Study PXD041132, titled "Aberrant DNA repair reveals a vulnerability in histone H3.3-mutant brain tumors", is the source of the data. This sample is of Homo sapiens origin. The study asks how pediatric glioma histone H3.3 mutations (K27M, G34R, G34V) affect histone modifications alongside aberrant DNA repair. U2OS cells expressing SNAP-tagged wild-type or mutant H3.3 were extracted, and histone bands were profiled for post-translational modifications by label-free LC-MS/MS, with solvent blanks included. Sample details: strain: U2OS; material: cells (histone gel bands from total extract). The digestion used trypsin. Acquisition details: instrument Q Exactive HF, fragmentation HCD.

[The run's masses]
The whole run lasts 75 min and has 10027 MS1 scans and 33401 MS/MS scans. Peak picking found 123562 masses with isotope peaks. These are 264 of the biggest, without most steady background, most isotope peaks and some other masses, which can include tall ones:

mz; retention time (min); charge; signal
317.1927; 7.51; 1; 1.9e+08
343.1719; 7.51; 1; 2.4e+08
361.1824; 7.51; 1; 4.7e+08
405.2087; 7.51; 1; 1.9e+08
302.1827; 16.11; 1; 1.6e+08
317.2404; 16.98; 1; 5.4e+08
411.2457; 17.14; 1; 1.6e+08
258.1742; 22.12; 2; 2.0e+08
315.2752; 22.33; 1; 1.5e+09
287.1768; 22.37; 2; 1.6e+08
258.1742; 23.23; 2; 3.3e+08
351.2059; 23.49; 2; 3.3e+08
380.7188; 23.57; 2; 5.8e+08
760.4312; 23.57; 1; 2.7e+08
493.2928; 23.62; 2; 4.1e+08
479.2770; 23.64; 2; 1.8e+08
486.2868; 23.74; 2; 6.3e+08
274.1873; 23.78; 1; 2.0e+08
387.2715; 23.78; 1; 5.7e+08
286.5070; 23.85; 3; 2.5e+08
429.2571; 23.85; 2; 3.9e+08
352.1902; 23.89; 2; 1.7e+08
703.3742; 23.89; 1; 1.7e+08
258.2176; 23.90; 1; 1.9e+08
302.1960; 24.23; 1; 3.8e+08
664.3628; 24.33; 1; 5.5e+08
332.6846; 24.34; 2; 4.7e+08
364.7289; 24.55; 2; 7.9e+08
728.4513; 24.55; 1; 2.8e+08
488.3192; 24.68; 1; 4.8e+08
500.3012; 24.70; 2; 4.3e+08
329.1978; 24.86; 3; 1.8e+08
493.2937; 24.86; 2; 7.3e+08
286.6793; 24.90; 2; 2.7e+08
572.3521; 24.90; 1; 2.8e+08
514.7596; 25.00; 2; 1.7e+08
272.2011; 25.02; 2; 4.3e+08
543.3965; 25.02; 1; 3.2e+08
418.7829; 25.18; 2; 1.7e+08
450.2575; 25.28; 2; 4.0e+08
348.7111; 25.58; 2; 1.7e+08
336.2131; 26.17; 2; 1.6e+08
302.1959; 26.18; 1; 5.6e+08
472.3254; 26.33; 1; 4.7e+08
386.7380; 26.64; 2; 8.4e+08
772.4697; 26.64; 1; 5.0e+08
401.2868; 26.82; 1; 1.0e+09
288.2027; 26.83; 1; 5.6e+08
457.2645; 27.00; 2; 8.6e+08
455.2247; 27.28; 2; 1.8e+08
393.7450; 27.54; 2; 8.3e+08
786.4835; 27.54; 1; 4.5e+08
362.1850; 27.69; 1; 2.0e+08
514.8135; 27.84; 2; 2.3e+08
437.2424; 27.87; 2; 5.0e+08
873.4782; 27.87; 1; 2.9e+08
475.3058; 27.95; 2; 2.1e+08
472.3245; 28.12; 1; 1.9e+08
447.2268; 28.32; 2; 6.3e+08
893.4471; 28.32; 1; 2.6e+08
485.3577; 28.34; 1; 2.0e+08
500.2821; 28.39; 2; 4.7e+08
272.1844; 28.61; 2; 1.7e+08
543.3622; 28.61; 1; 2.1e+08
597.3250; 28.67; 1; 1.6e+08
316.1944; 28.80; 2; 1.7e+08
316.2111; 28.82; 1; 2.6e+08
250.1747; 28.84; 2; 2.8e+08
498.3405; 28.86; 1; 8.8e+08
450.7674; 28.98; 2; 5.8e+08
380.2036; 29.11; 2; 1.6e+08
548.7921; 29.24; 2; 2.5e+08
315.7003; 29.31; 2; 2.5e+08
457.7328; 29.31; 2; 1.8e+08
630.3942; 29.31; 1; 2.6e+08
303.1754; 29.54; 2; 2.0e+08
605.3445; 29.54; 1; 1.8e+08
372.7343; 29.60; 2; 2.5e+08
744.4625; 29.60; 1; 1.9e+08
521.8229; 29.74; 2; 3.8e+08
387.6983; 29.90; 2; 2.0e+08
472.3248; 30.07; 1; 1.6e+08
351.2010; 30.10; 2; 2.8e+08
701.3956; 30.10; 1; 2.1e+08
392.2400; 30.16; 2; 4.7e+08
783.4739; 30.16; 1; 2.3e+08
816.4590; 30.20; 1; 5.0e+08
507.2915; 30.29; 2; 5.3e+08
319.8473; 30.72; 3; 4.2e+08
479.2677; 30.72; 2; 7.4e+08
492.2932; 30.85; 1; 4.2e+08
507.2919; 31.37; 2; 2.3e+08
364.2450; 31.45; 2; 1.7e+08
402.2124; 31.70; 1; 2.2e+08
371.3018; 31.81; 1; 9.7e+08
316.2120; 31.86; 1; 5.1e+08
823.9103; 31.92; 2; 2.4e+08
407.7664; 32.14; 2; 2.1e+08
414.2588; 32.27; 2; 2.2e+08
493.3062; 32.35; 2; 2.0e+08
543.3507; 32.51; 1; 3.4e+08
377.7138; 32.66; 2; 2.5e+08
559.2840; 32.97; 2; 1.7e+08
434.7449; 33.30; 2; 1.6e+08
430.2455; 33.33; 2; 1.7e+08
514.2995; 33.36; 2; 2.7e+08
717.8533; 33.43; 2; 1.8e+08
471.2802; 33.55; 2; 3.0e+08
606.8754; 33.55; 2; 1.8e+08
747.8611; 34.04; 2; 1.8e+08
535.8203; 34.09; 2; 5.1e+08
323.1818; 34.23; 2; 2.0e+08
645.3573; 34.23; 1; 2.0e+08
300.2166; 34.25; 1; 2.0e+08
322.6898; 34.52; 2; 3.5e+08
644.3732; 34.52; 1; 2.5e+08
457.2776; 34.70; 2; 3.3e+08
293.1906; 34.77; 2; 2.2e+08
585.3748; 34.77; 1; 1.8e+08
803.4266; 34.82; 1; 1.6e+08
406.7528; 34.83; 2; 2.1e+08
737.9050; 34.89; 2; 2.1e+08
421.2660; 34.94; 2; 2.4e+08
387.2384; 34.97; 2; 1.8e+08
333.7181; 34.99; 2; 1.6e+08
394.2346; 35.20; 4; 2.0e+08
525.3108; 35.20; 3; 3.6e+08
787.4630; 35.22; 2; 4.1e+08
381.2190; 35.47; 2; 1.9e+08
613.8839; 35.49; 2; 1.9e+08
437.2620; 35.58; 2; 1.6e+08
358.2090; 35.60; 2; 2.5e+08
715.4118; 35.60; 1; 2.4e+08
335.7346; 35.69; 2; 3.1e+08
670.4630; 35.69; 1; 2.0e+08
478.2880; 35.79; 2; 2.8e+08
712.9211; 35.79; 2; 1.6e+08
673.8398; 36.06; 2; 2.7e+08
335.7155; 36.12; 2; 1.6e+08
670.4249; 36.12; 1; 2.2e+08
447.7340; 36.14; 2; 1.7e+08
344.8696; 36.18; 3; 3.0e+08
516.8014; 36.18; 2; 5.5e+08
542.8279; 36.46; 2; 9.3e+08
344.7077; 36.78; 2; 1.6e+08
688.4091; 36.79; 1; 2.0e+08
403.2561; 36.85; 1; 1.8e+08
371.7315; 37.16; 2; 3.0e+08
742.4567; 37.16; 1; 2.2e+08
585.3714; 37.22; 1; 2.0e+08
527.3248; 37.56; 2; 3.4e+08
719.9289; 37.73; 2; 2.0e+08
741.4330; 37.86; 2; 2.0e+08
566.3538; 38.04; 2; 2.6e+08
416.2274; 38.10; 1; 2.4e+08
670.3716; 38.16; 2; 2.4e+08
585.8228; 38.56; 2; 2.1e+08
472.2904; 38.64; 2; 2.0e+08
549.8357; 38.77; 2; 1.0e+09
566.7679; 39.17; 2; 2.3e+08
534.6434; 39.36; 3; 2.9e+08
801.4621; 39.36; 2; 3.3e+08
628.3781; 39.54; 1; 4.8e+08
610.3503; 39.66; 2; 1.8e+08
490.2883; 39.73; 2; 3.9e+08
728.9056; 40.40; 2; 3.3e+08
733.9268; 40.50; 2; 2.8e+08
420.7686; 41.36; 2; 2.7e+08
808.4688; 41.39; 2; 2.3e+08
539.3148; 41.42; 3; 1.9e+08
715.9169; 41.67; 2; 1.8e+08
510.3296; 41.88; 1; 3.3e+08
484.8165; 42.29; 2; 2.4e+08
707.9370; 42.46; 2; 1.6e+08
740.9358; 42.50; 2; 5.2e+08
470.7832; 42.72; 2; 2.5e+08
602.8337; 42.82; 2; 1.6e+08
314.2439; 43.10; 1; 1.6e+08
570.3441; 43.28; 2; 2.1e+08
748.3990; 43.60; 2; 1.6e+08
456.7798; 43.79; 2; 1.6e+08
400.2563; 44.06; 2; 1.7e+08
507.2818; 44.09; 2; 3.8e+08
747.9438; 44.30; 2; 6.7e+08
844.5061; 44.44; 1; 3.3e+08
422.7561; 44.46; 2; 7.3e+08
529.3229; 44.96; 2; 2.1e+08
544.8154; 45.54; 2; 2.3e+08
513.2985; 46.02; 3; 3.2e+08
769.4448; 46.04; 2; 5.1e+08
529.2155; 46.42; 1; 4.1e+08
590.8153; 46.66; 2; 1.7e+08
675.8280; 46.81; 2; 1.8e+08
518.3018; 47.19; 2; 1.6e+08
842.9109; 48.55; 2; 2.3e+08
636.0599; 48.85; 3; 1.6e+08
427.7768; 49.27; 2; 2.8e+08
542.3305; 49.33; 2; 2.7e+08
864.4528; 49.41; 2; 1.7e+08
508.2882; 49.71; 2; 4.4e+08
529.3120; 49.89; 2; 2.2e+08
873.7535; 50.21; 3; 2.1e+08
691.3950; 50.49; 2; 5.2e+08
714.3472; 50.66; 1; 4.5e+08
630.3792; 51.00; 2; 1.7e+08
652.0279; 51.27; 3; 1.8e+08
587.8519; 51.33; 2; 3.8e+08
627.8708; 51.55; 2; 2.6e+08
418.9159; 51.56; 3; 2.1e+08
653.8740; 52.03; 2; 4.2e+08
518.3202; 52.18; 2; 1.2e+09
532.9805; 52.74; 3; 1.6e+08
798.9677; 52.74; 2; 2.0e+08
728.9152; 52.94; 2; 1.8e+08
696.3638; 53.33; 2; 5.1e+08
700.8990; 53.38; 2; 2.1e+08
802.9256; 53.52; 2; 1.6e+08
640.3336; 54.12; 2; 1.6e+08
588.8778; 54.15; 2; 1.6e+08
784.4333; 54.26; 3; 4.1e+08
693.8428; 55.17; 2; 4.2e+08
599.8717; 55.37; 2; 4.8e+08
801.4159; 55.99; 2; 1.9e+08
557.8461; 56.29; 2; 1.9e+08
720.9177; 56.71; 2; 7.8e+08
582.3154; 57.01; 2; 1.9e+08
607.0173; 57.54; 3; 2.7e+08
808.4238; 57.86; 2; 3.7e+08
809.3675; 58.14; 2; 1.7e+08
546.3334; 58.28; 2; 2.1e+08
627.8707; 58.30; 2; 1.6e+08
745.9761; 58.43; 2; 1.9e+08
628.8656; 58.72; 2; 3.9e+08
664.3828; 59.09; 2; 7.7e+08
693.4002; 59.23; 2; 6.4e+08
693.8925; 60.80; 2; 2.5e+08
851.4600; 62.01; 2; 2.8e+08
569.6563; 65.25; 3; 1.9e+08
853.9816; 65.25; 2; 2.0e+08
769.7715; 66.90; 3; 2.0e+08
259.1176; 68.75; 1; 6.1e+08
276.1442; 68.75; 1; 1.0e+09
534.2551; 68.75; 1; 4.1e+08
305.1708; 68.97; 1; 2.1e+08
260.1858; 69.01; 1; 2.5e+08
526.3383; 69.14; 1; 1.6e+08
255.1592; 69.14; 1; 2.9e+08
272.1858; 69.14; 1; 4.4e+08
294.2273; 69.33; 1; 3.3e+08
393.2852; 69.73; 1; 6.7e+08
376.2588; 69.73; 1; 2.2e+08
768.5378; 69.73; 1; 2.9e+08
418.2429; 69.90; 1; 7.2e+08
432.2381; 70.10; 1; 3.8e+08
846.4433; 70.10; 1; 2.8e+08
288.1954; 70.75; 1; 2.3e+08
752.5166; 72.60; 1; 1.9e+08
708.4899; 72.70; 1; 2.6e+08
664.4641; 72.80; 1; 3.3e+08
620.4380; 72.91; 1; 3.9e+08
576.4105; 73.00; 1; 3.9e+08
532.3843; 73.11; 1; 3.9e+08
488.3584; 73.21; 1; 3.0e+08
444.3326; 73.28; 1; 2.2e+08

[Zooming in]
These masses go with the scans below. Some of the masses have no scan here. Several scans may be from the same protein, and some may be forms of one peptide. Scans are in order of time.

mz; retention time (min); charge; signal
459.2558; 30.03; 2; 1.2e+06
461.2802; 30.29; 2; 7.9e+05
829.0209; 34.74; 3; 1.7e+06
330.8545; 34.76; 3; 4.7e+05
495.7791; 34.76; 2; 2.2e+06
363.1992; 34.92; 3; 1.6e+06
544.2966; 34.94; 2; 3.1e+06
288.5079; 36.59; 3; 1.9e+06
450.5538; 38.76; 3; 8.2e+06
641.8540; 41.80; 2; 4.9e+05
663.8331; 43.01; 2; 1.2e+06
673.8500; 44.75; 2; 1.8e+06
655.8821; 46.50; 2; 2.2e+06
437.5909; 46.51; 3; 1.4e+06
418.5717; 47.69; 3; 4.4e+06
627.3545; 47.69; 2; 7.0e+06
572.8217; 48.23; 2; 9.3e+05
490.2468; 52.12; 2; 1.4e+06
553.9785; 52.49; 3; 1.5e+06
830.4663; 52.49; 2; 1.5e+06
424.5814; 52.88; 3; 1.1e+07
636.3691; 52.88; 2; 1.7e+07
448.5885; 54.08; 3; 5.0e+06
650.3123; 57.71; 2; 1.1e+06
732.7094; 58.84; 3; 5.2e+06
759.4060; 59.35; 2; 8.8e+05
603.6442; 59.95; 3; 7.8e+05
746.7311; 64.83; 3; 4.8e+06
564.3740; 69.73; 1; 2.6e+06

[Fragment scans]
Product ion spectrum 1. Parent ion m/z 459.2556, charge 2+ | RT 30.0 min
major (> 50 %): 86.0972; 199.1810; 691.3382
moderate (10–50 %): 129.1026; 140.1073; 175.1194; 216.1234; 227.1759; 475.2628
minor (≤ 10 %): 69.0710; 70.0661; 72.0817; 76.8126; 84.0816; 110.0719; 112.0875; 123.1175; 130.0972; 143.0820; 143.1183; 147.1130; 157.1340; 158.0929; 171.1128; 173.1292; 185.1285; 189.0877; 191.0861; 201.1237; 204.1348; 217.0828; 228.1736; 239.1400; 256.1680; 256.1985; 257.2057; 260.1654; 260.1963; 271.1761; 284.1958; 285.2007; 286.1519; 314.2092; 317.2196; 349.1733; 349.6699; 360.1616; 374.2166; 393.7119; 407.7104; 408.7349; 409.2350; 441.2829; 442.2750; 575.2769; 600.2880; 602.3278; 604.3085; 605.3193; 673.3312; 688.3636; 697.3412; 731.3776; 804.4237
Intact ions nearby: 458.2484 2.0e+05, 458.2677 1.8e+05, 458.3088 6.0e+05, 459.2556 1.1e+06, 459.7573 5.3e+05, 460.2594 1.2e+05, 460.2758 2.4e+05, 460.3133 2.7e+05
Call: LISETAQR
Confidence: almost certain
Other possibilities: none close
What each peak is:
m/z 86.0972: L/I immonium
m/z 112.0875: R-NH3 immonium
m/z 158.0929: y(1)-NH3
m/z 173.1292: IS-CO internal
m/z 175.1194: y(1)
m/z 189.0877: SE-CO internal
m/z 199.1810: a(2)
m/z 201.1237: IS internal
m/z 217.0828: SE internal
m/z 227.1759: b(2)
m/z 286.1519: y(2)-NH3
m/z 314.2092: b(3)
m/z 374.2166: y(3)
m/z 393.7119: y(7)-H2O 2+
m/z 475.2628: y(4)
m/z 604.3085: y(5)
m/z 673.3312: y(6)-H2O
m/z 691.3382: y(6)
m/z 804.4237: y(7)

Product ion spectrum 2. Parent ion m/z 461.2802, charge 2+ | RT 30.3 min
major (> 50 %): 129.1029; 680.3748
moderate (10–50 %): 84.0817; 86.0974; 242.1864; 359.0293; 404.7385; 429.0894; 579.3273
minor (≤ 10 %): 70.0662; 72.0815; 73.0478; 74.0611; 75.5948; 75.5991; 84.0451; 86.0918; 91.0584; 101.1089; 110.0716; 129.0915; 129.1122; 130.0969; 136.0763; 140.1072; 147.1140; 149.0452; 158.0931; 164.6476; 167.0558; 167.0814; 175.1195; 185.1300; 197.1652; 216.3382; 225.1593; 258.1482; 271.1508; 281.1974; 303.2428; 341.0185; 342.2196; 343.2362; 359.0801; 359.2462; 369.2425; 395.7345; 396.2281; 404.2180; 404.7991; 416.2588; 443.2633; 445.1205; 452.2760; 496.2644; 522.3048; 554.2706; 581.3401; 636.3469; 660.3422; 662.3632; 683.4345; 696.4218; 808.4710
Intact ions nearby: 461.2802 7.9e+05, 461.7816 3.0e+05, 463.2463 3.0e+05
Call: IKTGYK[Propionyl]R
Confidence: highly likely
Other possibilities: none close
What each peak is:
m/z 74.0611: T immonium
m/z 84.0817: K-NH3 immonium
m/z 86.0974: L/I immonium
m/z 101.1089: K immonium
m/z 129.1122: R immonium
m/z 136.0763: Y immonium
m/z 158.0931: y(1)-NH3
m/z 175.1195: y(1)
m/z 225.1593: b(2)-NH3
m/z 242.1864: b(2)
m/z 343.2362: b(3)
m/z 395.7345: y(6)-H2O 2+
m/z 396.2281: y(6)-NH3 2+
m/z 404.7385: y(6) 2+
m/z 452.2760: parent-H2O 2+
m/z 522.3048: y(3)
m/z 579.3273: y(4)
m/z 662.3632: y(5)-H2O
m/z 680.3748: y(5)
m/z 808.4710: y(6)

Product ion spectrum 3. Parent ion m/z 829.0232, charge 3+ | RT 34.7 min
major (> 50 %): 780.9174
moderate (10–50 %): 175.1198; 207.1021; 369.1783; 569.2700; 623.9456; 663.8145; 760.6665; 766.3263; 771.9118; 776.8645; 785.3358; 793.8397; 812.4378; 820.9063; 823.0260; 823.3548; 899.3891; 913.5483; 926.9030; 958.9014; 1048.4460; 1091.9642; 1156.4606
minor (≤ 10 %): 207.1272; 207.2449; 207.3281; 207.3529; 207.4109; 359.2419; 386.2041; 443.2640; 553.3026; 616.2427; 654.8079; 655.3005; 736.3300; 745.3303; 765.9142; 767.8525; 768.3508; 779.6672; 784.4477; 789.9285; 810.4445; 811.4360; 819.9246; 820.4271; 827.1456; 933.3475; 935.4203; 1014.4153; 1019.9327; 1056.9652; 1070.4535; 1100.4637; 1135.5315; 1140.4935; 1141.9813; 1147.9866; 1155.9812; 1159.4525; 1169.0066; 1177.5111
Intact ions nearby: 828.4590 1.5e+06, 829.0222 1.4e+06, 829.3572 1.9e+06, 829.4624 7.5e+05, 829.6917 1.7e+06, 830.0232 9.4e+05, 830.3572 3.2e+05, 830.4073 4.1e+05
Call: MGPSGGEGMEPERRDSQDGSSYR
Confidence: highly likely
Other possibilities: none close
What each peak is:
m/z 175.1198: y(1)
m/z 569.2700: y(5)
m/z 616.2427: b(7)
m/z 654.8079: y(11)-H2O 2+
m/z 655.3005: y(11)-NH3 2+
m/z 663.8145: y(11) 2+
m/z 736.3300: b(14) 2+
m/z 767.8525: y(13)-H2O 2+
m/z 768.3508: y(13)-NH3 2+
m/z 776.8645: y(13) 2+
m/z 785.3358: b(15)-NH3 2+
m/z 793.8397: b(15) 2+
m/z 823.0260: parent-H2O 3+
m/z 823.3548: parent-NH3 3+
m/z 899.3891: y(8)
m/z 926.9030: y(16)-NH3 2+
m/z 933.3475: b(10)
m/z 935.4203: y(16) 2+
m/z 958.9014: b(18) 2+
m/z 1014.4153: y(9)
m/z 1019.9327: y(18)-NH3 2+
m/z 1048.4460: y(19)-NH3 2+
m/z 1056.9652: y(19) 2+
m/z 1091.9642: y(20)-NH3 2+
m/z 1100.4637: y(20) 2+
m/z 1140.4935: y(21)-NH3 2+
m/z 1155.9812: b(22) 2+
m/z 1159.4525: b(12)
m/z 1169.0066: y(22)-NH3 2+
m/z 1177.5111: y(22) 2+

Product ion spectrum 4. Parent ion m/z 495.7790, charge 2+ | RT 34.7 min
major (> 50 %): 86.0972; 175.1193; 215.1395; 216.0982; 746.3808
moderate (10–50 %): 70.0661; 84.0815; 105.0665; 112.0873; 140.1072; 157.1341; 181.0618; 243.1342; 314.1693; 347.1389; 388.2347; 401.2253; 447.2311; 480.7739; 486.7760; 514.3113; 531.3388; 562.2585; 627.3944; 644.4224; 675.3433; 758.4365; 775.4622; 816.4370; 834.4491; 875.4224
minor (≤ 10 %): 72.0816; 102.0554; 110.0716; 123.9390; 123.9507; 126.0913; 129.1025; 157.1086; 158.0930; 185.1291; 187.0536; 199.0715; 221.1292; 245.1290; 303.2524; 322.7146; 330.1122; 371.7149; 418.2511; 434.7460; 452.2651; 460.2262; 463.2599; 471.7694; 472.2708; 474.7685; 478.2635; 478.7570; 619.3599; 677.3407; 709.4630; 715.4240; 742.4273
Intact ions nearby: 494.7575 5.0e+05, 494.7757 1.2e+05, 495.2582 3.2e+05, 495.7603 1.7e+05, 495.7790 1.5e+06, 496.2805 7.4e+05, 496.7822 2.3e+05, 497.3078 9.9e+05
Call: SQMLLSRR
Confidence: almost certain
Other possibilities: none close
What each peak is:
m/z 86.0972: L/I immonium
m/z 112.0873: R-NH3 immonium
m/z 157.1086: y(1)-H2O
m/z 158.0930: y(1)-NH3
m/z 175.1193: y(1)
m/z 199.0715: b(2)-NH3
m/z 216.0982: b(2)
m/z 322.7146: y(5) 2+
m/z 330.1122: b(3)-NH3
m/z 347.1389: b(3)
m/z 388.2347: y(6) 2+
m/z 401.2253: y(3)-NH3
m/z 418.2511: y(3)
m/z 452.2651: y(7) 2+
m/z 460.2262: b(4)
m/z 486.7760: parent-H2O 2+
m/z 514.3113: y(4)-NH3
m/z 531.3388: y(4)
m/z 627.3944: y(5)-NH3
m/z 644.4224: y(5)
m/z 758.4365: y(6)-NH3
m/z 775.4622: y(6)
m/z 816.4370: b(7)
Likely co-fragmented peptide: LEALDANSR/2 at m/z 494.76, with b(2) 243.1342, b(3) 314.1693, y(4) 447.2311, y(5) 562.2585, y(6) 675.3433, y(7) 746.3808, y(8) 875.4224

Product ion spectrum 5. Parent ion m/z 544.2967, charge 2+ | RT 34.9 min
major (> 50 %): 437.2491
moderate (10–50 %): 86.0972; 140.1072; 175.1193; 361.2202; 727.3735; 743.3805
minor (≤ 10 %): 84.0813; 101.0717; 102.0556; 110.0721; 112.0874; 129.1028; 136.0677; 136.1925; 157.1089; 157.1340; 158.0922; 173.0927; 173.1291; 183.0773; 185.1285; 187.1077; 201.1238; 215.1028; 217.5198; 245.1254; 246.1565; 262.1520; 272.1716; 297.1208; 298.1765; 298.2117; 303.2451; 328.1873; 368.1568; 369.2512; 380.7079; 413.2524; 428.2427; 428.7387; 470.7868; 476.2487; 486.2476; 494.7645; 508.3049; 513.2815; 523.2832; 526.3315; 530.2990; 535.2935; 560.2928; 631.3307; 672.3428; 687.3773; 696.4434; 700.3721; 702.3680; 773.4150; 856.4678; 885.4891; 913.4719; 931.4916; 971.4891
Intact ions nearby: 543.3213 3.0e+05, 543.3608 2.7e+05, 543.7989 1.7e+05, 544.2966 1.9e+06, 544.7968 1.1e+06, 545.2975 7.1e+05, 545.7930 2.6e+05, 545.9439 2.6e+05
Call: VDIAGRDVSR
Confidence: almost certain
Other possibilities: none close
What each peak is:
m/z 86.0972: L/I immonium
m/z 112.0874: R-NH3 immonium
m/z 157.1089: y(1)-H2O
m/z 157.1340: IA-CO internal
m/z 158.0922: y(1)-NH3
m/z 175.1193: y(1)
m/z 185.1285: IA internal
m/z 187.1077: a(2)
m/z 215.1028: b(2)
m/z 245.1254: y(2)-NH3
m/z 262.1520: y(2)
m/z 328.1873: b(3)
m/z 361.2202: y(3)
m/z 380.7079: y(7) 2+
m/z 428.2427: y(8)-H2O 2+
m/z 428.7387: y(8)-NH3 2+
m/z 437.2491: y(8) 2+
m/z 476.2487: y(4)
m/z 486.2476: y(9)-NH3 2+
m/z 494.7645: y(9) 2+
m/z 535.2935: parent-H2O 2+
m/z 672.3428: y(6)-NH3
m/z 727.3735: b(7)
m/z 743.3805: y(7)-NH3
m/z 856.4678: y(8)-NH3
m/z 913.4719: b(9)
m/z 971.4891: y(9)-NH3

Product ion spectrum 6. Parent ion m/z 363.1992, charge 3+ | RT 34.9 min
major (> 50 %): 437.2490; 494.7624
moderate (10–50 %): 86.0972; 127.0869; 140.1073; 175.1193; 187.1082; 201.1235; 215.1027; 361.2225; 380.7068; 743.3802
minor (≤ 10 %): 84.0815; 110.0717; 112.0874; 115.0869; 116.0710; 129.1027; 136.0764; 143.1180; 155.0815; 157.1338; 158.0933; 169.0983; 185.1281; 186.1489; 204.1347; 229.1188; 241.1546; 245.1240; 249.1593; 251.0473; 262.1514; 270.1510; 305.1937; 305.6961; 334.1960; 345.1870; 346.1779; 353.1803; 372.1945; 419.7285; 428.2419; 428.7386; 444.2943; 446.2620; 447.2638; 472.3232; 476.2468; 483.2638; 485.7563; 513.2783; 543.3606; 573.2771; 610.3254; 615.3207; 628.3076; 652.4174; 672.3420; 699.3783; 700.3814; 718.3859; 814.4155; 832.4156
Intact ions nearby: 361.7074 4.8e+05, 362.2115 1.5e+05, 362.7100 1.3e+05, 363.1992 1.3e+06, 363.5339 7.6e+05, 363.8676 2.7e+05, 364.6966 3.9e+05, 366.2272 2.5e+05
The same neutral mass as scan 5, at another charge and at about the same time. Shared peaks include scan 5's b(2), y(1), y(2), y(3), y(4), y(7) 2+, y(8) 2+ and y(9) 2+.
Call: VDIAGRDVSR
Confidence: almost certain
Other possibilities: none close
What each peak is:
m/z 86.0972: L/I immonium
m/z 112.0874: R-NH3 immonium
m/z 157.1338: IA-CO internal
m/z 158.0933: y(1)-NH3
m/z 175.1193: y(1)
m/z 185.1281: IA internal
m/z 187.1082: a(2)
m/z 201.1235: DI-CO internal
m/z 215.1027: b(2)
m/z 229.1188: DI internal
m/z 245.1240: y(2)-NH3
m/z 262.1514: y(2)
m/z 345.1870: y(6) 2+
m/z 361.2225: y(3)
m/z 372.1945: y(7)-NH3 2+
m/z 380.7068: y(7) 2+
m/z 428.2419: y(8)-H2O 2+
m/z 428.7386: y(8)-NH3 2+
m/z 437.2490: y(8) 2+
m/z 476.2468: y(4)
m/z 485.7563: y(9)-H2O 2+
m/z 494.7624: y(9) 2+
m/z 615.3207: y(5)-NH3
m/z 672.3420: y(6)-NH3
m/z 743.3802: y(7)-NH3

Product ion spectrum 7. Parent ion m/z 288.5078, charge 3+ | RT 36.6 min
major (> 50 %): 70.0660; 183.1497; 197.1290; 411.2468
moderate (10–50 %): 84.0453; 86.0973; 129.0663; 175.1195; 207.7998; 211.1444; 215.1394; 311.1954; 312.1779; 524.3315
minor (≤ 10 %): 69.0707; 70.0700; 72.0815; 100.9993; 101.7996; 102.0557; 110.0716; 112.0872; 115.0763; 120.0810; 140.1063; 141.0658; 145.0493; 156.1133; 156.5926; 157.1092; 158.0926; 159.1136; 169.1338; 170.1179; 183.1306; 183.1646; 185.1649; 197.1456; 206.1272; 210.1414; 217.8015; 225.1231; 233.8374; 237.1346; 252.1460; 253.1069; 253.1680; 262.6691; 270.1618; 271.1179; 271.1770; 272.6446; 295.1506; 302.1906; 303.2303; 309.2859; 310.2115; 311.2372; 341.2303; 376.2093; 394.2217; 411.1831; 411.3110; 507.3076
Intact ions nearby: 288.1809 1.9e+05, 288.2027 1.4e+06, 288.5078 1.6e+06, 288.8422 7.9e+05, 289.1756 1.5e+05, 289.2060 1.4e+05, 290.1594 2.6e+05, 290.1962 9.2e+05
Call: EIPIVHR
Confidence: about even
Other possibilities: ELPIVHR, about even
What each peak is (best match):
m/z 70.0660: P immonium
m/z 72.0815: V immonium
m/z 84.0453: E-H2O immonium
m/z 86.0973: L/I immonium
m/z 102.0557: a(1)
m/z 110.0716: H immonium
m/z 112.0872: R-NH3 immonium
m/z 156.5926: y(2) 2+
m/z 157.1092: y(1)-H2O
m/z 158.0926: y(1)-NH3
m/z 175.1195: y(1)
m/z 183.1497: IP-CO internal
m/z 206.1272: y(3) 2+
m/z 207.7998: y(5) 3+
m/z 211.1444: IP internal
m/z 215.1394: a(2)
m/z 225.1231: b(2)-H2O
m/z 237.1346: VH internal
m/z 262.6691: y(4) 2+
m/z 295.1506: y(2)-NH3
m/z 310.2115: PIV internal
m/z 311.1954: y(5) 2+
m/z 312.1779: y(2)
m/z 394.2217: y(3)-NH3
m/z 411.2468: y(3)
m/z 507.3076: y(4)-NH3
m/z 524.3315: y(4)

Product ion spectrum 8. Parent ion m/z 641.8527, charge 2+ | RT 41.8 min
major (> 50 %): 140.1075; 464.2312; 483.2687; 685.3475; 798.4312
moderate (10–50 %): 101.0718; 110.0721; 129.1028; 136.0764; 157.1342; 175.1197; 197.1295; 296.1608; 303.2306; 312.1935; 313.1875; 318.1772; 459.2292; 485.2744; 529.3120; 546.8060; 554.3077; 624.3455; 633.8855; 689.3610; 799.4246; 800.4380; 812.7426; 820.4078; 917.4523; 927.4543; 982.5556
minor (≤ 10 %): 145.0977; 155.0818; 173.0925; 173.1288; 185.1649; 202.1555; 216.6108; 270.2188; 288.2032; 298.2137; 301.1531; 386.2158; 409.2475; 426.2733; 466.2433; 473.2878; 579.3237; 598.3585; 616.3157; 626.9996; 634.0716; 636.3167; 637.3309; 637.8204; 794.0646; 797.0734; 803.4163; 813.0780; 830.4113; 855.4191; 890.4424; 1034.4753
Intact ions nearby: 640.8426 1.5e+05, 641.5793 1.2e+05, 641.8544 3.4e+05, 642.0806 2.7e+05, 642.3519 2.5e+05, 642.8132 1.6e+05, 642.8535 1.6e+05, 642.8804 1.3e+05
Call: TAQK[Propionyl]IMAPPGGR
Confidence: highly likely
Other possibilities: none close
What each peak is:
m/z 101.0718: Q immonium
m/z 145.0977: a(2)
m/z 155.0818: b(2)-H2O
m/z 173.0925: b(2)
m/z 175.1197: y(1)
m/z 270.2188: K[Propionyl]I-CO internal
m/z 298.2137: K[Propionyl]I internal
m/z 301.1531: b(3)
m/z 313.1875: QK[Propionyl] internal
m/z 386.2158: y(4)
m/z 426.2733: QK[Propionyl]I internal
m/z 466.2433: y(5)-NH3
m/z 483.2687: y(5)
m/z 485.2744: b(4)
m/z 554.3077: y(6)
m/z 598.3585: b(5)
m/z 685.3475: y(7)
m/z 798.4312: y(8)
m/z 800.4380: b(7)
m/z 982.5556: y(9)

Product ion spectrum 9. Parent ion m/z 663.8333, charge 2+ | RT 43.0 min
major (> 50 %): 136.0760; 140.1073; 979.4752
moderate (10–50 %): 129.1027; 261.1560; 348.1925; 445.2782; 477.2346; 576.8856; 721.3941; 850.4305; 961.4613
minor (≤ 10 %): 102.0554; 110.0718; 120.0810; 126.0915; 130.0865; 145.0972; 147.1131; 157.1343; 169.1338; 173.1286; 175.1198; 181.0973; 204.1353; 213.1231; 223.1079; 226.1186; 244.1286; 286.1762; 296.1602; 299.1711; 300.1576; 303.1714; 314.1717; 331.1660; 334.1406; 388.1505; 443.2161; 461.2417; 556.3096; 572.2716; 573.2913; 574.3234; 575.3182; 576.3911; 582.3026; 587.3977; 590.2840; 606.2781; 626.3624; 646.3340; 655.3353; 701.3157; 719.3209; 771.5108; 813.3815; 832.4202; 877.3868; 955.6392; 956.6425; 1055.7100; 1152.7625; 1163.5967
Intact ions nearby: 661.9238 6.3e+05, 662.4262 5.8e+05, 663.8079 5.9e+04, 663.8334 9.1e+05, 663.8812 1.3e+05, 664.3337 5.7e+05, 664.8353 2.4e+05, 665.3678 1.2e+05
Call: YK[Propionyl]EEFEK[Propionyl]NK
Confidence: highly likely
Other possibilities: none close
What each peak is:
m/z 102.0554: E immonium
m/z 120.0810: F immonium
m/z 129.1027: y(1)-H2O
m/z 130.0865: y(1)-NH3
m/z 136.0760: Y immonium
m/z 147.1131: y(1)
m/z 244.1286: y(2)-NH3
m/z 261.1560: y(2)
m/z 286.1762: K[Propionyl]E-CO internal
m/z 296.1602: K[Propionyl]E-H2O internal
m/z 299.1711: K[Propionyl]N internal
m/z 314.1717: K[Propionyl]E internal
m/z 331.1660: b(2)-NH3
m/z 348.1925: b(2)
m/z 443.2161: K[Propionyl]EE internal
m/z 445.2782: y(3)
m/z 461.2417: FEK[Propionyl] internal
m/z 477.2346: b(3)
m/z 556.3096: y(4)-H2O
m/z 573.2913: y(8)-H2O 2+
m/z 574.3234: y(4)
m/z 582.3026: y(8) 2+
m/z 590.2840: K[Propionyl]EEF internal
m/z 606.2781: b(4)
m/z 721.3941: y(5)
m/z 832.4202: y(6)-H2O
m/z 850.4305: y(6)
m/z 961.4613: y(7)-H2O
m/z 979.4752: y(7)
m/z 1163.5967: y(8)

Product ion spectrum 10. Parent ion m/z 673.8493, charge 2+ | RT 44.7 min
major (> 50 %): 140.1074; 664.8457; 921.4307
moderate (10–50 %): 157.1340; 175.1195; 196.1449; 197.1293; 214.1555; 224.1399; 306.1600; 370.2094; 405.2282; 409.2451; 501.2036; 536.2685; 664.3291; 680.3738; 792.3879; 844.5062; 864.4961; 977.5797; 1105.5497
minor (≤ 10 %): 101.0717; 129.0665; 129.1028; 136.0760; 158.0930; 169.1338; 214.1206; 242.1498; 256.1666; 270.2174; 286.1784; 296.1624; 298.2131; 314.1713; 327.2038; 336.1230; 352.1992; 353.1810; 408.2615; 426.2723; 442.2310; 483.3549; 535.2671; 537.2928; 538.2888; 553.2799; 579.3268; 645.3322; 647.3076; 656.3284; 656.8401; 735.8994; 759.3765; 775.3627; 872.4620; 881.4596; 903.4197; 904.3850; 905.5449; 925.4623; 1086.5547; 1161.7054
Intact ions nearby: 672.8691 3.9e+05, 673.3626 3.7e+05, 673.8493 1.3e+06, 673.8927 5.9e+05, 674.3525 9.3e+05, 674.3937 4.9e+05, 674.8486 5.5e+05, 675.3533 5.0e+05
Call: QLK[Propionyl]EQQMVMR
Confidence: highly likely
Other possibilities: none close
What each peak is:
m/z 101.0717: a(1)
m/z 158.0930: y(1)-NH3
m/z 175.1195: y(1)
m/z 214.1555: a(2)
m/z 224.1399: b(2)-H2O
m/z 242.1498: b(2)
m/z 270.2174: LK[Propionyl]-CO internal
m/z 286.1784: K[Propionyl]E-CO internal
m/z 296.1624: K[Propionyl]E-H2O internal
m/z 298.2131: LK[Propionyl] internal
m/z 306.1600: y(2)
m/z 314.1713: K[Propionyl]E internal
m/z 405.2282: y(3)
m/z 408.2615: b(3)-H2O
m/z 409.2451: b(3)-NH3
m/z 426.2723: b(3)
m/z 442.2310: K[Propionyl]EQ internal
m/z 536.2685: y(4)
m/z 538.2888: b(4)-NH3
m/z 553.2799: y(8) 2+
m/z 647.3076: y(5)-NH3
m/z 664.3291: y(5)
m/z 664.8457: parent-H2O 2+
m/z 775.3627: y(6)-NH3
m/z 792.3879: y(6)
m/z 903.4197: y(7)-H2O
m/z 921.4307: y(7)
m/z 1105.5497: y(8)

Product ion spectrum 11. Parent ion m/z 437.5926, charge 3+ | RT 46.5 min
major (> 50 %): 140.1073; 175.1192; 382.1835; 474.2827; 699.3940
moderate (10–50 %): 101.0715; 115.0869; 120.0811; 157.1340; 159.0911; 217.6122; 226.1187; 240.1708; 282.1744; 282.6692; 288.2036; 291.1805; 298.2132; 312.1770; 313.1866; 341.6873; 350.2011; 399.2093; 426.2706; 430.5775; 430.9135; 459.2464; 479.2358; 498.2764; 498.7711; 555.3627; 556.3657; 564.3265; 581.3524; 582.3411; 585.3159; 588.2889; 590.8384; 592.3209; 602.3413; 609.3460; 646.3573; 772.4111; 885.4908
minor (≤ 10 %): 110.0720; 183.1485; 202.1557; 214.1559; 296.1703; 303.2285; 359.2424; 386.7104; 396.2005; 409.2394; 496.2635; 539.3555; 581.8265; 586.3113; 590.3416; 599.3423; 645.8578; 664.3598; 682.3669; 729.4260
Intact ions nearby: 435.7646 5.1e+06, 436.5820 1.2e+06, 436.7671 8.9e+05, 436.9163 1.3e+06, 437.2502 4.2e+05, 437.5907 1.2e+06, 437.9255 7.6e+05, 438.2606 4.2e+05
Call: LK[Propionyl]QIK[Propionyl]EFHR
Confidence: highly likely
Other possibilities: none close
What each peak is:
m/z 101.0715: Q immonium
m/z 110.0720: H immonium
m/z 120.0811: F immonium
m/z 175.1192: y(1)
m/z 298.2132: b(2)
m/z 312.1770: y(2)
m/z 386.7104: y(5) 2+
m/z 426.2706: b(3)
m/z 459.2464: y(3)
m/z 498.2764: y(7)-H2O 2+
m/z 498.7711: y(7)-NH3 2+
m/z 539.3555: b(4)
m/z 588.2889: y(4)
m/z 590.3416: y(8)-H2O 2+
m/z 599.3423: y(8) 2+
m/z 772.4111: y(5)
m/z 885.4908: y(6)

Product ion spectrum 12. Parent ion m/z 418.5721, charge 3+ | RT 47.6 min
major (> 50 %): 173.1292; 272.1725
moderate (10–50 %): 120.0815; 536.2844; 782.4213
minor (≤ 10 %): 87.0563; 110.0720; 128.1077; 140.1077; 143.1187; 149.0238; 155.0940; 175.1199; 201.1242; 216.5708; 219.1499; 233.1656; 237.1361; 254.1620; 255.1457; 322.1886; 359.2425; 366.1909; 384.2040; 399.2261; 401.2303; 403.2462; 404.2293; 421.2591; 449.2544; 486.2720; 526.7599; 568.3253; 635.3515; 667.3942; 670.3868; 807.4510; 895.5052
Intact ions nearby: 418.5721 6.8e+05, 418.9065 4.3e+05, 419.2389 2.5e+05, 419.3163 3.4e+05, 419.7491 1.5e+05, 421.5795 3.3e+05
Call: SLFVHK[Propionyl]VDPR
Confidence: highly likely
Other possibilities: none close
What each peak is:
m/z 110.0720: H immonium
m/z 120.0815: F immonium
m/z 173.1292: a(2)
m/z 175.1199: y(1)
m/z 201.1242: b(2)
m/z 237.1361: VH internal
m/z 254.1620: y(2)-H2O
m/z 255.1457: y(2)-NH3
m/z 272.1725: y(2)
m/z 322.1886: HK[Propionyl] internal
m/z 384.2040: FVH internal
m/z 399.2261: K[Propionyl]VD internal
m/z 404.2293: y(6) 2+
m/z 421.2591: VHK[Propionyl] internal
m/z 486.2720: y(4)
m/z 536.2844: HK[Propionyl]VD internal
m/z 568.3253: FVHK[Propionyl] internal
m/z 670.3868: y(5)
m/z 807.4510: y(6)

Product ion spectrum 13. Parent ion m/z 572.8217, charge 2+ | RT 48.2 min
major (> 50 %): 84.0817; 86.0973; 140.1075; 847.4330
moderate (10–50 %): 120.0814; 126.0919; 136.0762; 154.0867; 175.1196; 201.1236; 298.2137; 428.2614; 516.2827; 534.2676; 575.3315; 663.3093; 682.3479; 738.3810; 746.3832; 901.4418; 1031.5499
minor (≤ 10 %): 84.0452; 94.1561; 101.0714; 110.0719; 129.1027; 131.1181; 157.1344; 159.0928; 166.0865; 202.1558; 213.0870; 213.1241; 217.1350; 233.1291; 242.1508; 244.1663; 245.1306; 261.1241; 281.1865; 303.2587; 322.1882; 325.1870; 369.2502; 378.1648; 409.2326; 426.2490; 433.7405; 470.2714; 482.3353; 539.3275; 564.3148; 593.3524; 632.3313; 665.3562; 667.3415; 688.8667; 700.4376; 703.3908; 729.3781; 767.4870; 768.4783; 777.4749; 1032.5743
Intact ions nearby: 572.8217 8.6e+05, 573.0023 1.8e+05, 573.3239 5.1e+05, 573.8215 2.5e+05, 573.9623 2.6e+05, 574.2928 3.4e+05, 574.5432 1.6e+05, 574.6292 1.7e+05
Call: LK[Propionyl]K[Propionyl]ERPDF
Confidence: highly likely
Other possibilities: none close
What each peak is:
m/z 84.0452: E-H2O immonium
m/z 86.0973: L/I immonium
m/z 120.0814: F immonium
m/z 166.0865: y(1)
m/z 213.0870: PD internal
m/z 281.1865: b(2)-NH3
m/z 298.2137: b(2)
m/z 369.2502: K[Propionyl]K[Propionyl] internal
m/z 378.1648: y(3)
m/z 470.2714: K[Propionyl]ER internal
m/z 482.3353: b(3)
m/z 516.2827: y(7) 2+
m/z 534.2676: y(4)
m/z 564.3148: parent-NH3 2+
m/z 663.3093: y(5)
m/z 767.4870: b(5)
m/z 847.4330: y(6)
m/z 1031.5499: y(7)

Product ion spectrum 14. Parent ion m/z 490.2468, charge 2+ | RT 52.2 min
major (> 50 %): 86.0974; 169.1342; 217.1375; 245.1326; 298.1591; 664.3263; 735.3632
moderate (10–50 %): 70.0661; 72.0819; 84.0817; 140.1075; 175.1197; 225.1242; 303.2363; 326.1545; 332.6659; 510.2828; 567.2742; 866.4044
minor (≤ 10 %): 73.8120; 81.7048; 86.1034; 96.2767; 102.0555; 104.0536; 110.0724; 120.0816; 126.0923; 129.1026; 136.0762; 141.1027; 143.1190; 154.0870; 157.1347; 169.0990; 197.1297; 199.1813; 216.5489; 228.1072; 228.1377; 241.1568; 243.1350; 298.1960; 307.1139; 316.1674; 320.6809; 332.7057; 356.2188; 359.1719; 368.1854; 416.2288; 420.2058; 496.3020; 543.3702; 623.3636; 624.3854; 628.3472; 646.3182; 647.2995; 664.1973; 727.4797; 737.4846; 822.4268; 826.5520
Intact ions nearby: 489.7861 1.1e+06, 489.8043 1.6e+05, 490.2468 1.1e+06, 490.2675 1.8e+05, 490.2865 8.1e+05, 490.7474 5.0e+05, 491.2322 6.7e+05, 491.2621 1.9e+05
Call: LMAPFNMR
Confidence: almost certain
Other possibilities: none close
What each peak is:
m/z 70.0661: P immonium
m/z 86.0974: L/I immonium
m/z 104.0536: M immonium
m/z 120.0816: F immonium
m/z 141.1027: AP-CO internal
m/z 169.0990: AP internal
m/z 175.1197: y(1)
m/z 217.1375: a(2)
m/z 245.1326: b(2)
m/z 298.1591: b(3)-H2O
m/z 316.1674: b(3)
m/z 332.6659: y(5) 2+
m/z 359.1719: PFN internal
m/z 368.1854: y(6) 2+
m/z 420.2058: y(3)
m/z 567.2742: y(4)
m/z 647.2995: y(5)-NH3
m/z 664.3263: y(5)
m/z 735.3632: y(6)
m/z 866.4044: y(7)

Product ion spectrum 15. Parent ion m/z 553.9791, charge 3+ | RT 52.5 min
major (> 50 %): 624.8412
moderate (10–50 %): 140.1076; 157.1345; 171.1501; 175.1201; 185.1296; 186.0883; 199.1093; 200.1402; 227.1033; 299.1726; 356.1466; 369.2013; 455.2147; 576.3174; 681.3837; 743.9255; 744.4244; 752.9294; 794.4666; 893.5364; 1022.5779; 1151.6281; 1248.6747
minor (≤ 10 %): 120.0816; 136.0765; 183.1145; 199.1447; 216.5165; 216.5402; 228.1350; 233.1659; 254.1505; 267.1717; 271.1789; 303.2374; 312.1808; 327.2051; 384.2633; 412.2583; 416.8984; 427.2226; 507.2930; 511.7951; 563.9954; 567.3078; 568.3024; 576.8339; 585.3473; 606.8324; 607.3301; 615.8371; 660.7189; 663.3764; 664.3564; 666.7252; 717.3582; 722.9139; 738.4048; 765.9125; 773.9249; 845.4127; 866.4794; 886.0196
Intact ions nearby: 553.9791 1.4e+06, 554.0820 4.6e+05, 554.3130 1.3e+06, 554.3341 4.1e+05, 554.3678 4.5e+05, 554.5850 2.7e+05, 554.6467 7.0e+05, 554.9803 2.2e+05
Call: LANLPEEVIQK[Propionyl]GHR
Confidence: highly likely
Other possibilities: none close
What each peak is:
m/z 157.1345: a(2)
m/z 175.1201: y(1)
m/z 185.1296: b(2)
m/z 186.0883: AN internal
m/z 199.1093: PE-CO internal
m/z 200.1402: NL-CO internal
m/z 227.1033: PE internal
m/z 228.1350: NL internal
m/z 271.1789: a(3)
m/z 299.1726: b(3)
m/z 312.1808: y(2)
m/z 356.1466: PEE internal
m/z 369.2013: y(3)
m/z 384.2633: a(4)
m/z 412.2583: b(4)
m/z 455.2147: PEEV internal
m/z 511.7951: y(8) 2+
m/z 567.3078: y(9)-H2O 2+
m/z 568.3024: PEEVI internal
m/z 576.3174: y(9) 2+
m/z 615.8371: y(10)-H2O 2+
m/z 624.8412: y(10) 2+
m/z 664.3564: y(5)-NH3
m/z 681.3837: y(5)
m/z 738.4048: y(12) 2+
m/z 773.9249: y(13) 2+
m/z 794.4666: y(6)
m/z 893.5364: y(7)
m/z 1022.5779: y(8)
m/z 1151.6281: y(9)
m/z 1248.6747: y(10)

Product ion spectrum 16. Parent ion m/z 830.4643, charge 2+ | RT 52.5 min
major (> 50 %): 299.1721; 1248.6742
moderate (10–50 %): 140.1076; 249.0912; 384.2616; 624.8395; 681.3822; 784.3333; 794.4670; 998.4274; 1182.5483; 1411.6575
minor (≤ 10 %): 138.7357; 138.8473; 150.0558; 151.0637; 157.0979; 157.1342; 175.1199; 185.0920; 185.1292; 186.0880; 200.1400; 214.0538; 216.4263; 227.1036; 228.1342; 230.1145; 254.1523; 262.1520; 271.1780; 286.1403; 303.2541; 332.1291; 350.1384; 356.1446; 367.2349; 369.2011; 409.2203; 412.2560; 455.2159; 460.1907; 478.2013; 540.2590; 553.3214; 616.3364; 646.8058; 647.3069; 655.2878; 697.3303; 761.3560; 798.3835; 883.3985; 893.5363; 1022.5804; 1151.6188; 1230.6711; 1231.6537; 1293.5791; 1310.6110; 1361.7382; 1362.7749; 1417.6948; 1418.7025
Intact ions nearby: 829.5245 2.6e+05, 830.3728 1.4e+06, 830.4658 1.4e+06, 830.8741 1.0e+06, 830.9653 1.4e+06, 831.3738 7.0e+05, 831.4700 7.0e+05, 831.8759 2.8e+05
The same neutral mass as scan 15, at another charge and at about the same time. The peaks in common include that scan's y(3), y(5), y(6), y(7), y(8), y(9), y(10) and y(10) 2+.
Call: LANLPEEVIQK[Propionyl]GHR
Confidence: highly likely
Other possibilities: none close
What each peak is:
m/z 157.1342: a(2)
m/z 175.1199: y(1)
m/z 185.1292: b(2)
m/z 186.0880: AN internal
m/z 200.1400: NL-CO internal
m/z 227.1036: PE internal
m/z 228.1342: NL internal
m/z 271.1780: a(3)
m/z 299.1721: b(3)
m/z 356.1446: PEE internal
m/z 369.2011: y(3)
m/z 384.2616: a(4)
m/z 412.2560: b(4)
m/z 455.2159: PEEV internal
m/z 553.3214: y(4)
m/z 624.8395: y(10) 2+
m/z 681.3822: y(5)
m/z 794.4670: y(6)
m/z 893.5363: y(7)
m/z 1022.5804: y(8)
m/z 1151.6188: y(9)
m/z 1230.6711: y(10)-H2O
m/z 1231.6537: y(10)-NH3
m/z 1248.6742: y(10)

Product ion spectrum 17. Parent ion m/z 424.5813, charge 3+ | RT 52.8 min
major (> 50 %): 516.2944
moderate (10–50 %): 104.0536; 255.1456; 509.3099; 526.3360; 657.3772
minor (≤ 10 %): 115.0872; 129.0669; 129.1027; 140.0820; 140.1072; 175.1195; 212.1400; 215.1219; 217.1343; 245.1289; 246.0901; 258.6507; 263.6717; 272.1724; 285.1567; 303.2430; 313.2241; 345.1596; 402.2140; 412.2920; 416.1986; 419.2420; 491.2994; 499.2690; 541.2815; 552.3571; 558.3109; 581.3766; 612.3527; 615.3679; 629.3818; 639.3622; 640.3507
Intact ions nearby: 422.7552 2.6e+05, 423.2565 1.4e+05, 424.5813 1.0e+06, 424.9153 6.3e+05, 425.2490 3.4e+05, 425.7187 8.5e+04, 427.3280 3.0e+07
Call: KLAVNMVPFPR
Confidence: almost certain
Other possibilities: none close
What each peak is:
m/z 104.0536: M immonium
m/z 175.1195: y(1)
m/z 217.1343: PF-CO internal
m/z 245.1289: PF internal
m/z 246.0901: NM internal
m/z 255.1456: y(2)-NH3
m/z 258.6507: y(4) 2+
m/z 263.6717: b(5) 2+
m/z 272.1724: y(2)
m/z 285.1567: AVN internal
m/z 313.2241: b(3)
m/z 345.1596: VNM internal
m/z 402.2140: y(3)-NH3
m/z 412.2920: b(4)
m/z 416.1986: AVNM internal
m/z 419.2420: y(3)
m/z 499.2690: y(4)-NH3
m/z 509.3099: b(5)-NH3
m/z 516.2944: y(4)
m/z 526.3360: b(5)
m/z 615.3679: y(5)
m/z 629.3818: a(6)
m/z 639.3622: b(6)-H2O
m/z 640.3507: b(6)-NH3
m/z 657.3772: b(6)

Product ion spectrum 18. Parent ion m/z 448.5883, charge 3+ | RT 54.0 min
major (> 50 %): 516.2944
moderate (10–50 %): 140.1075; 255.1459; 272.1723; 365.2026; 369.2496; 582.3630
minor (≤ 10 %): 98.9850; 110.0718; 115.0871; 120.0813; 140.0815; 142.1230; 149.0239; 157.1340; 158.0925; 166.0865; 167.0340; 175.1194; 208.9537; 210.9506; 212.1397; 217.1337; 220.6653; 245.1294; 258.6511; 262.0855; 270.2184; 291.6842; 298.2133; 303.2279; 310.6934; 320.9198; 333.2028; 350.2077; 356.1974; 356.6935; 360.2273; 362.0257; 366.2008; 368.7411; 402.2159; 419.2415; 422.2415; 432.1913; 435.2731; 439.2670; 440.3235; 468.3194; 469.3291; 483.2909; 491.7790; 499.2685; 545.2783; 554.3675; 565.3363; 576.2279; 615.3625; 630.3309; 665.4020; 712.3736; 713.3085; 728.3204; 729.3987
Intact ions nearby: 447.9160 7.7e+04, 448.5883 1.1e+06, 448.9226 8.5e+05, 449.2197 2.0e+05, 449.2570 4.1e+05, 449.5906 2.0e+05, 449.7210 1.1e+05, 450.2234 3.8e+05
Compared with scan 17, this peptide measures about 72.02 Da heavier. Recurring here: that scan's y(1), y(2), y(3), y(4), y(4) 2+ and y(5). Moved by the same mass: that scan's b(6) to 729.3987.
Call: K[Propionyl]LAVNM[Oxidation]VPFPR
Confidence: about even
Other possibilities: [Propionyl]-KLAVNM[Oxidation]VPFPR, less likely
What each peak is (best match):
m/z 120.0813: F immonium
m/z 157.1340: a(1)
m/z 158.0925: y(1)-NH3
m/z 175.1194: y(1)
m/z 217.1337: PF-CO internal
m/z 245.1294: PF internal
m/z 255.1459: y(2)-NH3
m/z 258.6511: y(4) 2+
m/z 262.0855: NM[Oxidation] internal
m/z 270.2184: a(2)
m/z 272.1723: y(2)
m/z 291.6842: b(5) 2+
m/z 298.2133: b(2)
m/z 356.1974: b(6)-H2O 2+
m/z 356.6935: b(6)-NH3 2+
m/z 365.2026: b(6) 2+
m/z 369.2496: b(3)
m/z 402.2159: y(3)-NH3
m/z 419.2415: y(3)
m/z 432.1913: AVNM[Oxidation] internal
m/z 440.3235: a(4)
m/z 468.3194: b(4)
m/z 499.2685: y(4)-NH3
m/z 516.2944: y(4)
m/z 554.3675: a(5)
m/z 565.3363: b(5)-NH3
m/z 582.3630: b(5)
m/z 615.3625: y(5)
m/z 665.4020: b(6)-CH4SO
m/z 712.3736: b(6)-NH3
m/z 729.3987: b(6)

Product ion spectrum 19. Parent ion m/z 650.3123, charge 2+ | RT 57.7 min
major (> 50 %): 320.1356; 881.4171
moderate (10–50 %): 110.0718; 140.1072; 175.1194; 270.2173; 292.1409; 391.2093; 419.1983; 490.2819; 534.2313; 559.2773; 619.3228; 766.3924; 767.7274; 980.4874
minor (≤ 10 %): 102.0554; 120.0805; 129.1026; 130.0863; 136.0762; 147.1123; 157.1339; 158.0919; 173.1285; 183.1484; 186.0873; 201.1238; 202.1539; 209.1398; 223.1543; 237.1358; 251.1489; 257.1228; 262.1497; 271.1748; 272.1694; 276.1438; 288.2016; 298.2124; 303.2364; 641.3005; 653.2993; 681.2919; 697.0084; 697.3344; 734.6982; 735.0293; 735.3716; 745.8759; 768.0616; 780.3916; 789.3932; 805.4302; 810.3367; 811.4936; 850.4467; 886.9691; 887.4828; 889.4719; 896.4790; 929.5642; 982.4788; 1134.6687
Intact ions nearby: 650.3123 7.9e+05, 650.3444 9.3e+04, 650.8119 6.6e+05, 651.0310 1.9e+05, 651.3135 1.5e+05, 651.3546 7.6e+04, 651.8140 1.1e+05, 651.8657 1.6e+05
Call: [Gln->pyro-Glu]-QAHVDFEAMLR
Confidence: almost certain
Other possibilities: none close
What each peak is:
m/z 102.0554: E immonium
m/z 110.0718: H immonium
m/z 120.0805: F immonium
m/z 158.0919: y(1)-NH3
m/z 175.1194: y(1)
m/z 209.1398: HV-CO internal
m/z 237.1358: HV internal
m/z 271.1748: y(2)-NH3
m/z 288.2016: y(2)
m/z 292.1409: a(3)
m/z 320.1356: b(3)
m/z 391.2093: a(4)
m/z 419.1983: b(4)
m/z 490.2819: y(4)
m/z 534.2313: b(5)
m/z 559.2773: y(9) 2+
m/z 619.3228: y(5)
m/z 641.3005: parent-H2O 2+
m/z 681.2919: b(6)
m/z 766.3924: y(6)
m/z 810.3367: b(7)
m/z 881.4171: y(7)
m/z 980.4874: y(8)

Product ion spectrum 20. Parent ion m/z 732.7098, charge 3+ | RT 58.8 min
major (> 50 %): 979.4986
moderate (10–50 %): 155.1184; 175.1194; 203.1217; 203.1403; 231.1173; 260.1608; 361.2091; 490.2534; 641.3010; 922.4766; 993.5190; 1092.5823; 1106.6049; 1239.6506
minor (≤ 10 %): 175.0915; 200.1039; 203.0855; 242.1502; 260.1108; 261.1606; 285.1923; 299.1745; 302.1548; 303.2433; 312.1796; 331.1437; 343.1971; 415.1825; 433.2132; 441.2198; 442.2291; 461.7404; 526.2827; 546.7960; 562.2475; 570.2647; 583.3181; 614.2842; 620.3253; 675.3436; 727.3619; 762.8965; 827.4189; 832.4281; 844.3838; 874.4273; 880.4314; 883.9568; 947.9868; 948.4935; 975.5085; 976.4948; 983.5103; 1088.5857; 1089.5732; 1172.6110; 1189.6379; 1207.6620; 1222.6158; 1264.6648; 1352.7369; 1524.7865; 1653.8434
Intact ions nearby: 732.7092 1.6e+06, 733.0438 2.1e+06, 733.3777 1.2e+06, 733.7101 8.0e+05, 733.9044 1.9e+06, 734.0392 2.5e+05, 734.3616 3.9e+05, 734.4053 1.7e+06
Call: VMAGALEGDLFIGPK[Propionyl]AEEHR
Confidence: about even
Other possibilities: VMAGALEGDIFIGPK[Propionyl]AEEHR, about even
What each peak is (best match):
m/z 175.0915: MA-CO internal
m/z 175.1194: y(1)
m/z 200.1039: AGA internal
m/z 203.0855: MA internal
m/z 203.1217: a(2)
m/z 231.1173: b(2)
m/z 242.1502: GAL internal
m/z 261.1606: LF internal
m/z 302.1548: b(3)
m/z 312.1796: y(2)
m/z 331.1437: MAGA internal
m/z 415.1825: LEGD internal
m/z 441.2198: y(3)
m/z 461.7404: y(7) 2+
m/z 490.2534: y(8) 2+
m/z 546.7960: y(9) 2+
m/z 570.2647: y(4)
m/z 620.3253: y(10) 2+
m/z 641.3010: y(5)
m/z 762.8965: y(13) 2+
m/z 827.4189: y(14) 2+
m/z 844.3838: b(9)
m/z 883.9568: y(15) 2+
m/z 922.4766: y(7)
m/z 947.9868: y(17) 2+
m/z 948.4935: y(17) 2+ M+1
m/z 979.4986: y(8)
m/z 983.5103: y(18) 2+
m/z 1092.5823: y(9)
m/z 1222.6158: y(10)-NH3
m/z 1239.6506: y(10)
m/z 1352.7369: y(11)
m/z 1524.7865: y(13)
m/z 1653.8434: y(14)

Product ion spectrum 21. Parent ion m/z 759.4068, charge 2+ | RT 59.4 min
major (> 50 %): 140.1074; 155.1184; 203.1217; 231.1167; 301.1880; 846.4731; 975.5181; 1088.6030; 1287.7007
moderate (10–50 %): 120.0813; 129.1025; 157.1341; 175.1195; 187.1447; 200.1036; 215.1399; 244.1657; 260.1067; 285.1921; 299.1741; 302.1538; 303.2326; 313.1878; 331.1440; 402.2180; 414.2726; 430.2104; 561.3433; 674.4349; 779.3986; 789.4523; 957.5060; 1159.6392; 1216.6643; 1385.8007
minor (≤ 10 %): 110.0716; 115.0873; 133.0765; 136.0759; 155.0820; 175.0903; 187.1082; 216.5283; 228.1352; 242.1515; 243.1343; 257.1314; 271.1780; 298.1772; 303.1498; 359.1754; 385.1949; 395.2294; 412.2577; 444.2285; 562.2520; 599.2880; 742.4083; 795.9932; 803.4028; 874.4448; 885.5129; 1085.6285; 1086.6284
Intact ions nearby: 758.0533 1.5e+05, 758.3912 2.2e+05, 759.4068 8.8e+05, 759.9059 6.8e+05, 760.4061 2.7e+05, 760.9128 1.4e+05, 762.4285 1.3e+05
Call: VMAGALEGDLFIGPK
Confidence: about even
Other possibilities: VMAGALEGDIFIGPK, about even
What each peak is (best match):
m/z 120.0813: F immonium
m/z 129.1025: y(1)-H2O
m/z 155.0820: GP internal
m/z 200.1036: AGA internal
m/z 203.1217: a(2)
m/z 215.1399: LE-CO internal
m/z 231.1167: b(2)
m/z 242.1515: GAL internal
m/z 243.1343: LE internal
m/z 244.1657: y(2)
m/z 260.1067: MAG internal
m/z 301.1880: y(3)
m/z 302.1538: b(3)
m/z 313.1878: AGAL internal
m/z 331.1440: MAGA internal
m/z 359.1754: b(4)
m/z 395.2294: y(7) 2+
m/z 402.2180: a(5)
m/z 414.2726: y(4)
m/z 430.2104: b(5)
m/z 561.3433: y(5)
m/z 789.4523: y(7)
m/z 846.4731: y(8)
m/z 957.5060: y(9)-H2O
m/z 975.5181: y(9)
m/z 1088.6030: y(10)
m/z 1159.6392: y(11)
m/z 1216.6643: y(12)
m/z 1287.7007: y(13)

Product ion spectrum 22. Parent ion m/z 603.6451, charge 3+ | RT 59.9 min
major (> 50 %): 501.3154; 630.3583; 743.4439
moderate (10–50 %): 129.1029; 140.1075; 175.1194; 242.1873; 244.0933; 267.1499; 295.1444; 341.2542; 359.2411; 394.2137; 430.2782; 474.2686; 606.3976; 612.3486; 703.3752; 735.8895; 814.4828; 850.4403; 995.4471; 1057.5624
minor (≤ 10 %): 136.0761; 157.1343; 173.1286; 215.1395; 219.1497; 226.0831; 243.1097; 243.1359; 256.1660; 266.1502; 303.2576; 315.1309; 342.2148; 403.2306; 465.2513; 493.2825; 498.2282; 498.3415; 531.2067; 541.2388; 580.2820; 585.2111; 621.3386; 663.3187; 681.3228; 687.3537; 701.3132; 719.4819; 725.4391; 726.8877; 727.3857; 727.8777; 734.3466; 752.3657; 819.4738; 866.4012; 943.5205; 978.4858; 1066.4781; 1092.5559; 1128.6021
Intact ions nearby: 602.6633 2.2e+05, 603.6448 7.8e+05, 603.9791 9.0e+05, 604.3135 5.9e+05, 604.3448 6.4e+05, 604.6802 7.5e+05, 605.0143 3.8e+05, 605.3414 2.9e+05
Call: FFVADTANEALEAAK[Propionyl]R
Confidence: highly likely
Other possibilities: none close
What each peak is:
m/z 175.1194: y(1)
m/z 215.1395: LE-CO internal
m/z 226.0831: NE-H2O internal
m/z 243.1359: LE internal
m/z 244.0933: NE internal
m/z 256.1660: AK[Propionyl] internal
m/z 267.1499: a(2)
m/z 295.1444: b(2)
m/z 315.1309: ANE internal
m/z 342.2148: y(2)-NH3
m/z 359.2411: y(2)
m/z 394.2137: b(3)
m/z 430.2782: y(3)
m/z 465.2513: b(4)
m/z 501.3154: y(4)
m/z 580.2820: b(5)
m/z 612.3486: y(5)-H2O
m/z 630.3583: y(5)
m/z 663.3187: b(6)-H2O
m/z 681.3228: b(6)
m/z 725.4391: y(6)-H2O
m/z 734.3466: b(7)-H2O
m/z 743.4439: y(6)
m/z 752.3657: b(7)
m/z 814.4828: y(7)
m/z 866.4012: b(8)
m/z 943.5205: y(8)
m/z 995.4471: b(9)
m/z 1057.5624: y(9)
m/z 1066.4781: b(10)
m/z 1128.6021: y(10)

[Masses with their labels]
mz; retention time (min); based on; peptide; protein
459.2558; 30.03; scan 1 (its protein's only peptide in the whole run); LISETAQR; ARHGEF39 (rests on one peptide)
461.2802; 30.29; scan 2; IKTGYK[Propionyl]R; VDAC1
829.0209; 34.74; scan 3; MGPSGGEGMEPERRDSQDGSSYR; LASP1
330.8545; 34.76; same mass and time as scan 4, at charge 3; SQMLLSRR; NIPSNAP1
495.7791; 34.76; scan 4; SQMLLSRR; NIPSNAP1
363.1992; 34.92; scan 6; VDIAGRDVSR; ACTR1B
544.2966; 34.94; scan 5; VDIAGRDVSR; ACTR1B
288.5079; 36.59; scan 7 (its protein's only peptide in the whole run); EIPIVHR (I or L uncertain); SEC11A (rests on one peptide)
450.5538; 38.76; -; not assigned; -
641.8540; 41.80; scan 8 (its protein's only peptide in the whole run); TAQK[Propionyl]IMAPPGGR; DPYSL4 (rests on one peptide)
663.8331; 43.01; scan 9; YK[Propionyl]EEFEK[Propionyl]NK; LASP1
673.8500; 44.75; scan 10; QLK[Propionyl]EQQMVMR; SEC61A1 (or a close relative)
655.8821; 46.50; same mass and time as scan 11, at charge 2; LK[Propionyl]QIK[Propionyl]EFHR; SF3A3
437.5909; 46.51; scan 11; LK[Propionyl]QIK[Propionyl]EFHR; SF3A3
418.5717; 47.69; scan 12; SLFVHK[Propionyl]VDPR; NIPSNAP1
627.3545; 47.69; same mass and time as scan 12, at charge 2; SLFVHK[Propionyl]VDPR; NIPSNAP1
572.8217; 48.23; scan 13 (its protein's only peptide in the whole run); LK[Propionyl]K[Propionyl]ERPDF; NDUFA4 (rests on one peptide)
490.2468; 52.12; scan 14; LMAPFNMR; YJU2
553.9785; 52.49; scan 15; LANLPEEVIQK[Propionyl]GHR; MSH6
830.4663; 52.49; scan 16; LANLPEEVIQK[Propionyl]GHR; MSH6
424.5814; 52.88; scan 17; KLAVNMVPFPR; TUBB (or a close relative)
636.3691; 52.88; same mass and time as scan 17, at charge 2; KLAVNMVPFPR; TUBB (or a close relative)
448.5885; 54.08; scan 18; K[Propionyl]LAVNM[Oxidation]VPFPR (site uncertain); TUBB (or a close relative)
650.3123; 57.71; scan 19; [Gln->pyro-Glu]-QAHVDFEAMLR; YJU2
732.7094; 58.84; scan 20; VMAGALEGDLFIGPK[Propionyl]AEEHR (I or L uncertain); ACTR1B (or a close relative)
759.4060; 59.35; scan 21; VMAGALEGDLFIGPK (I or L uncertain); ACTR1B (or a close relative)
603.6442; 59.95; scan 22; FFVADTANEALEAAK[Propionyl]R; SUCLG2
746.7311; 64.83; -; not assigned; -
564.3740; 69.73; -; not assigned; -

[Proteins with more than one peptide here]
- Scans 3 and 9: 2 peptides of LIM and SH3 domain protein 1 (LASP1, Q14847). These scans cover residues 86-94 and 131-153 of its 261 residues.
- Scans 4 and 12: 2 peptides of Protein NipSnap homolog 1 (NIPSNAP1, Q9BPW8). These scans cover residues 46-55 and 156-163 of its 284 residues.
- Scans 5, 6, 20 and 21: 3 peptides of Beta-centractin (ACTR1B, P42025). These scans cover residues 47-66 and 183-192 of its 376 residues. 2 of the peptides could also come from a close relative.
- Scans 14 and 19: 2 peptides of Splicing factor YJU2 (YJU2, Q9BW85). These scans cover residues 35-42 and 164-174 of its 323 residues.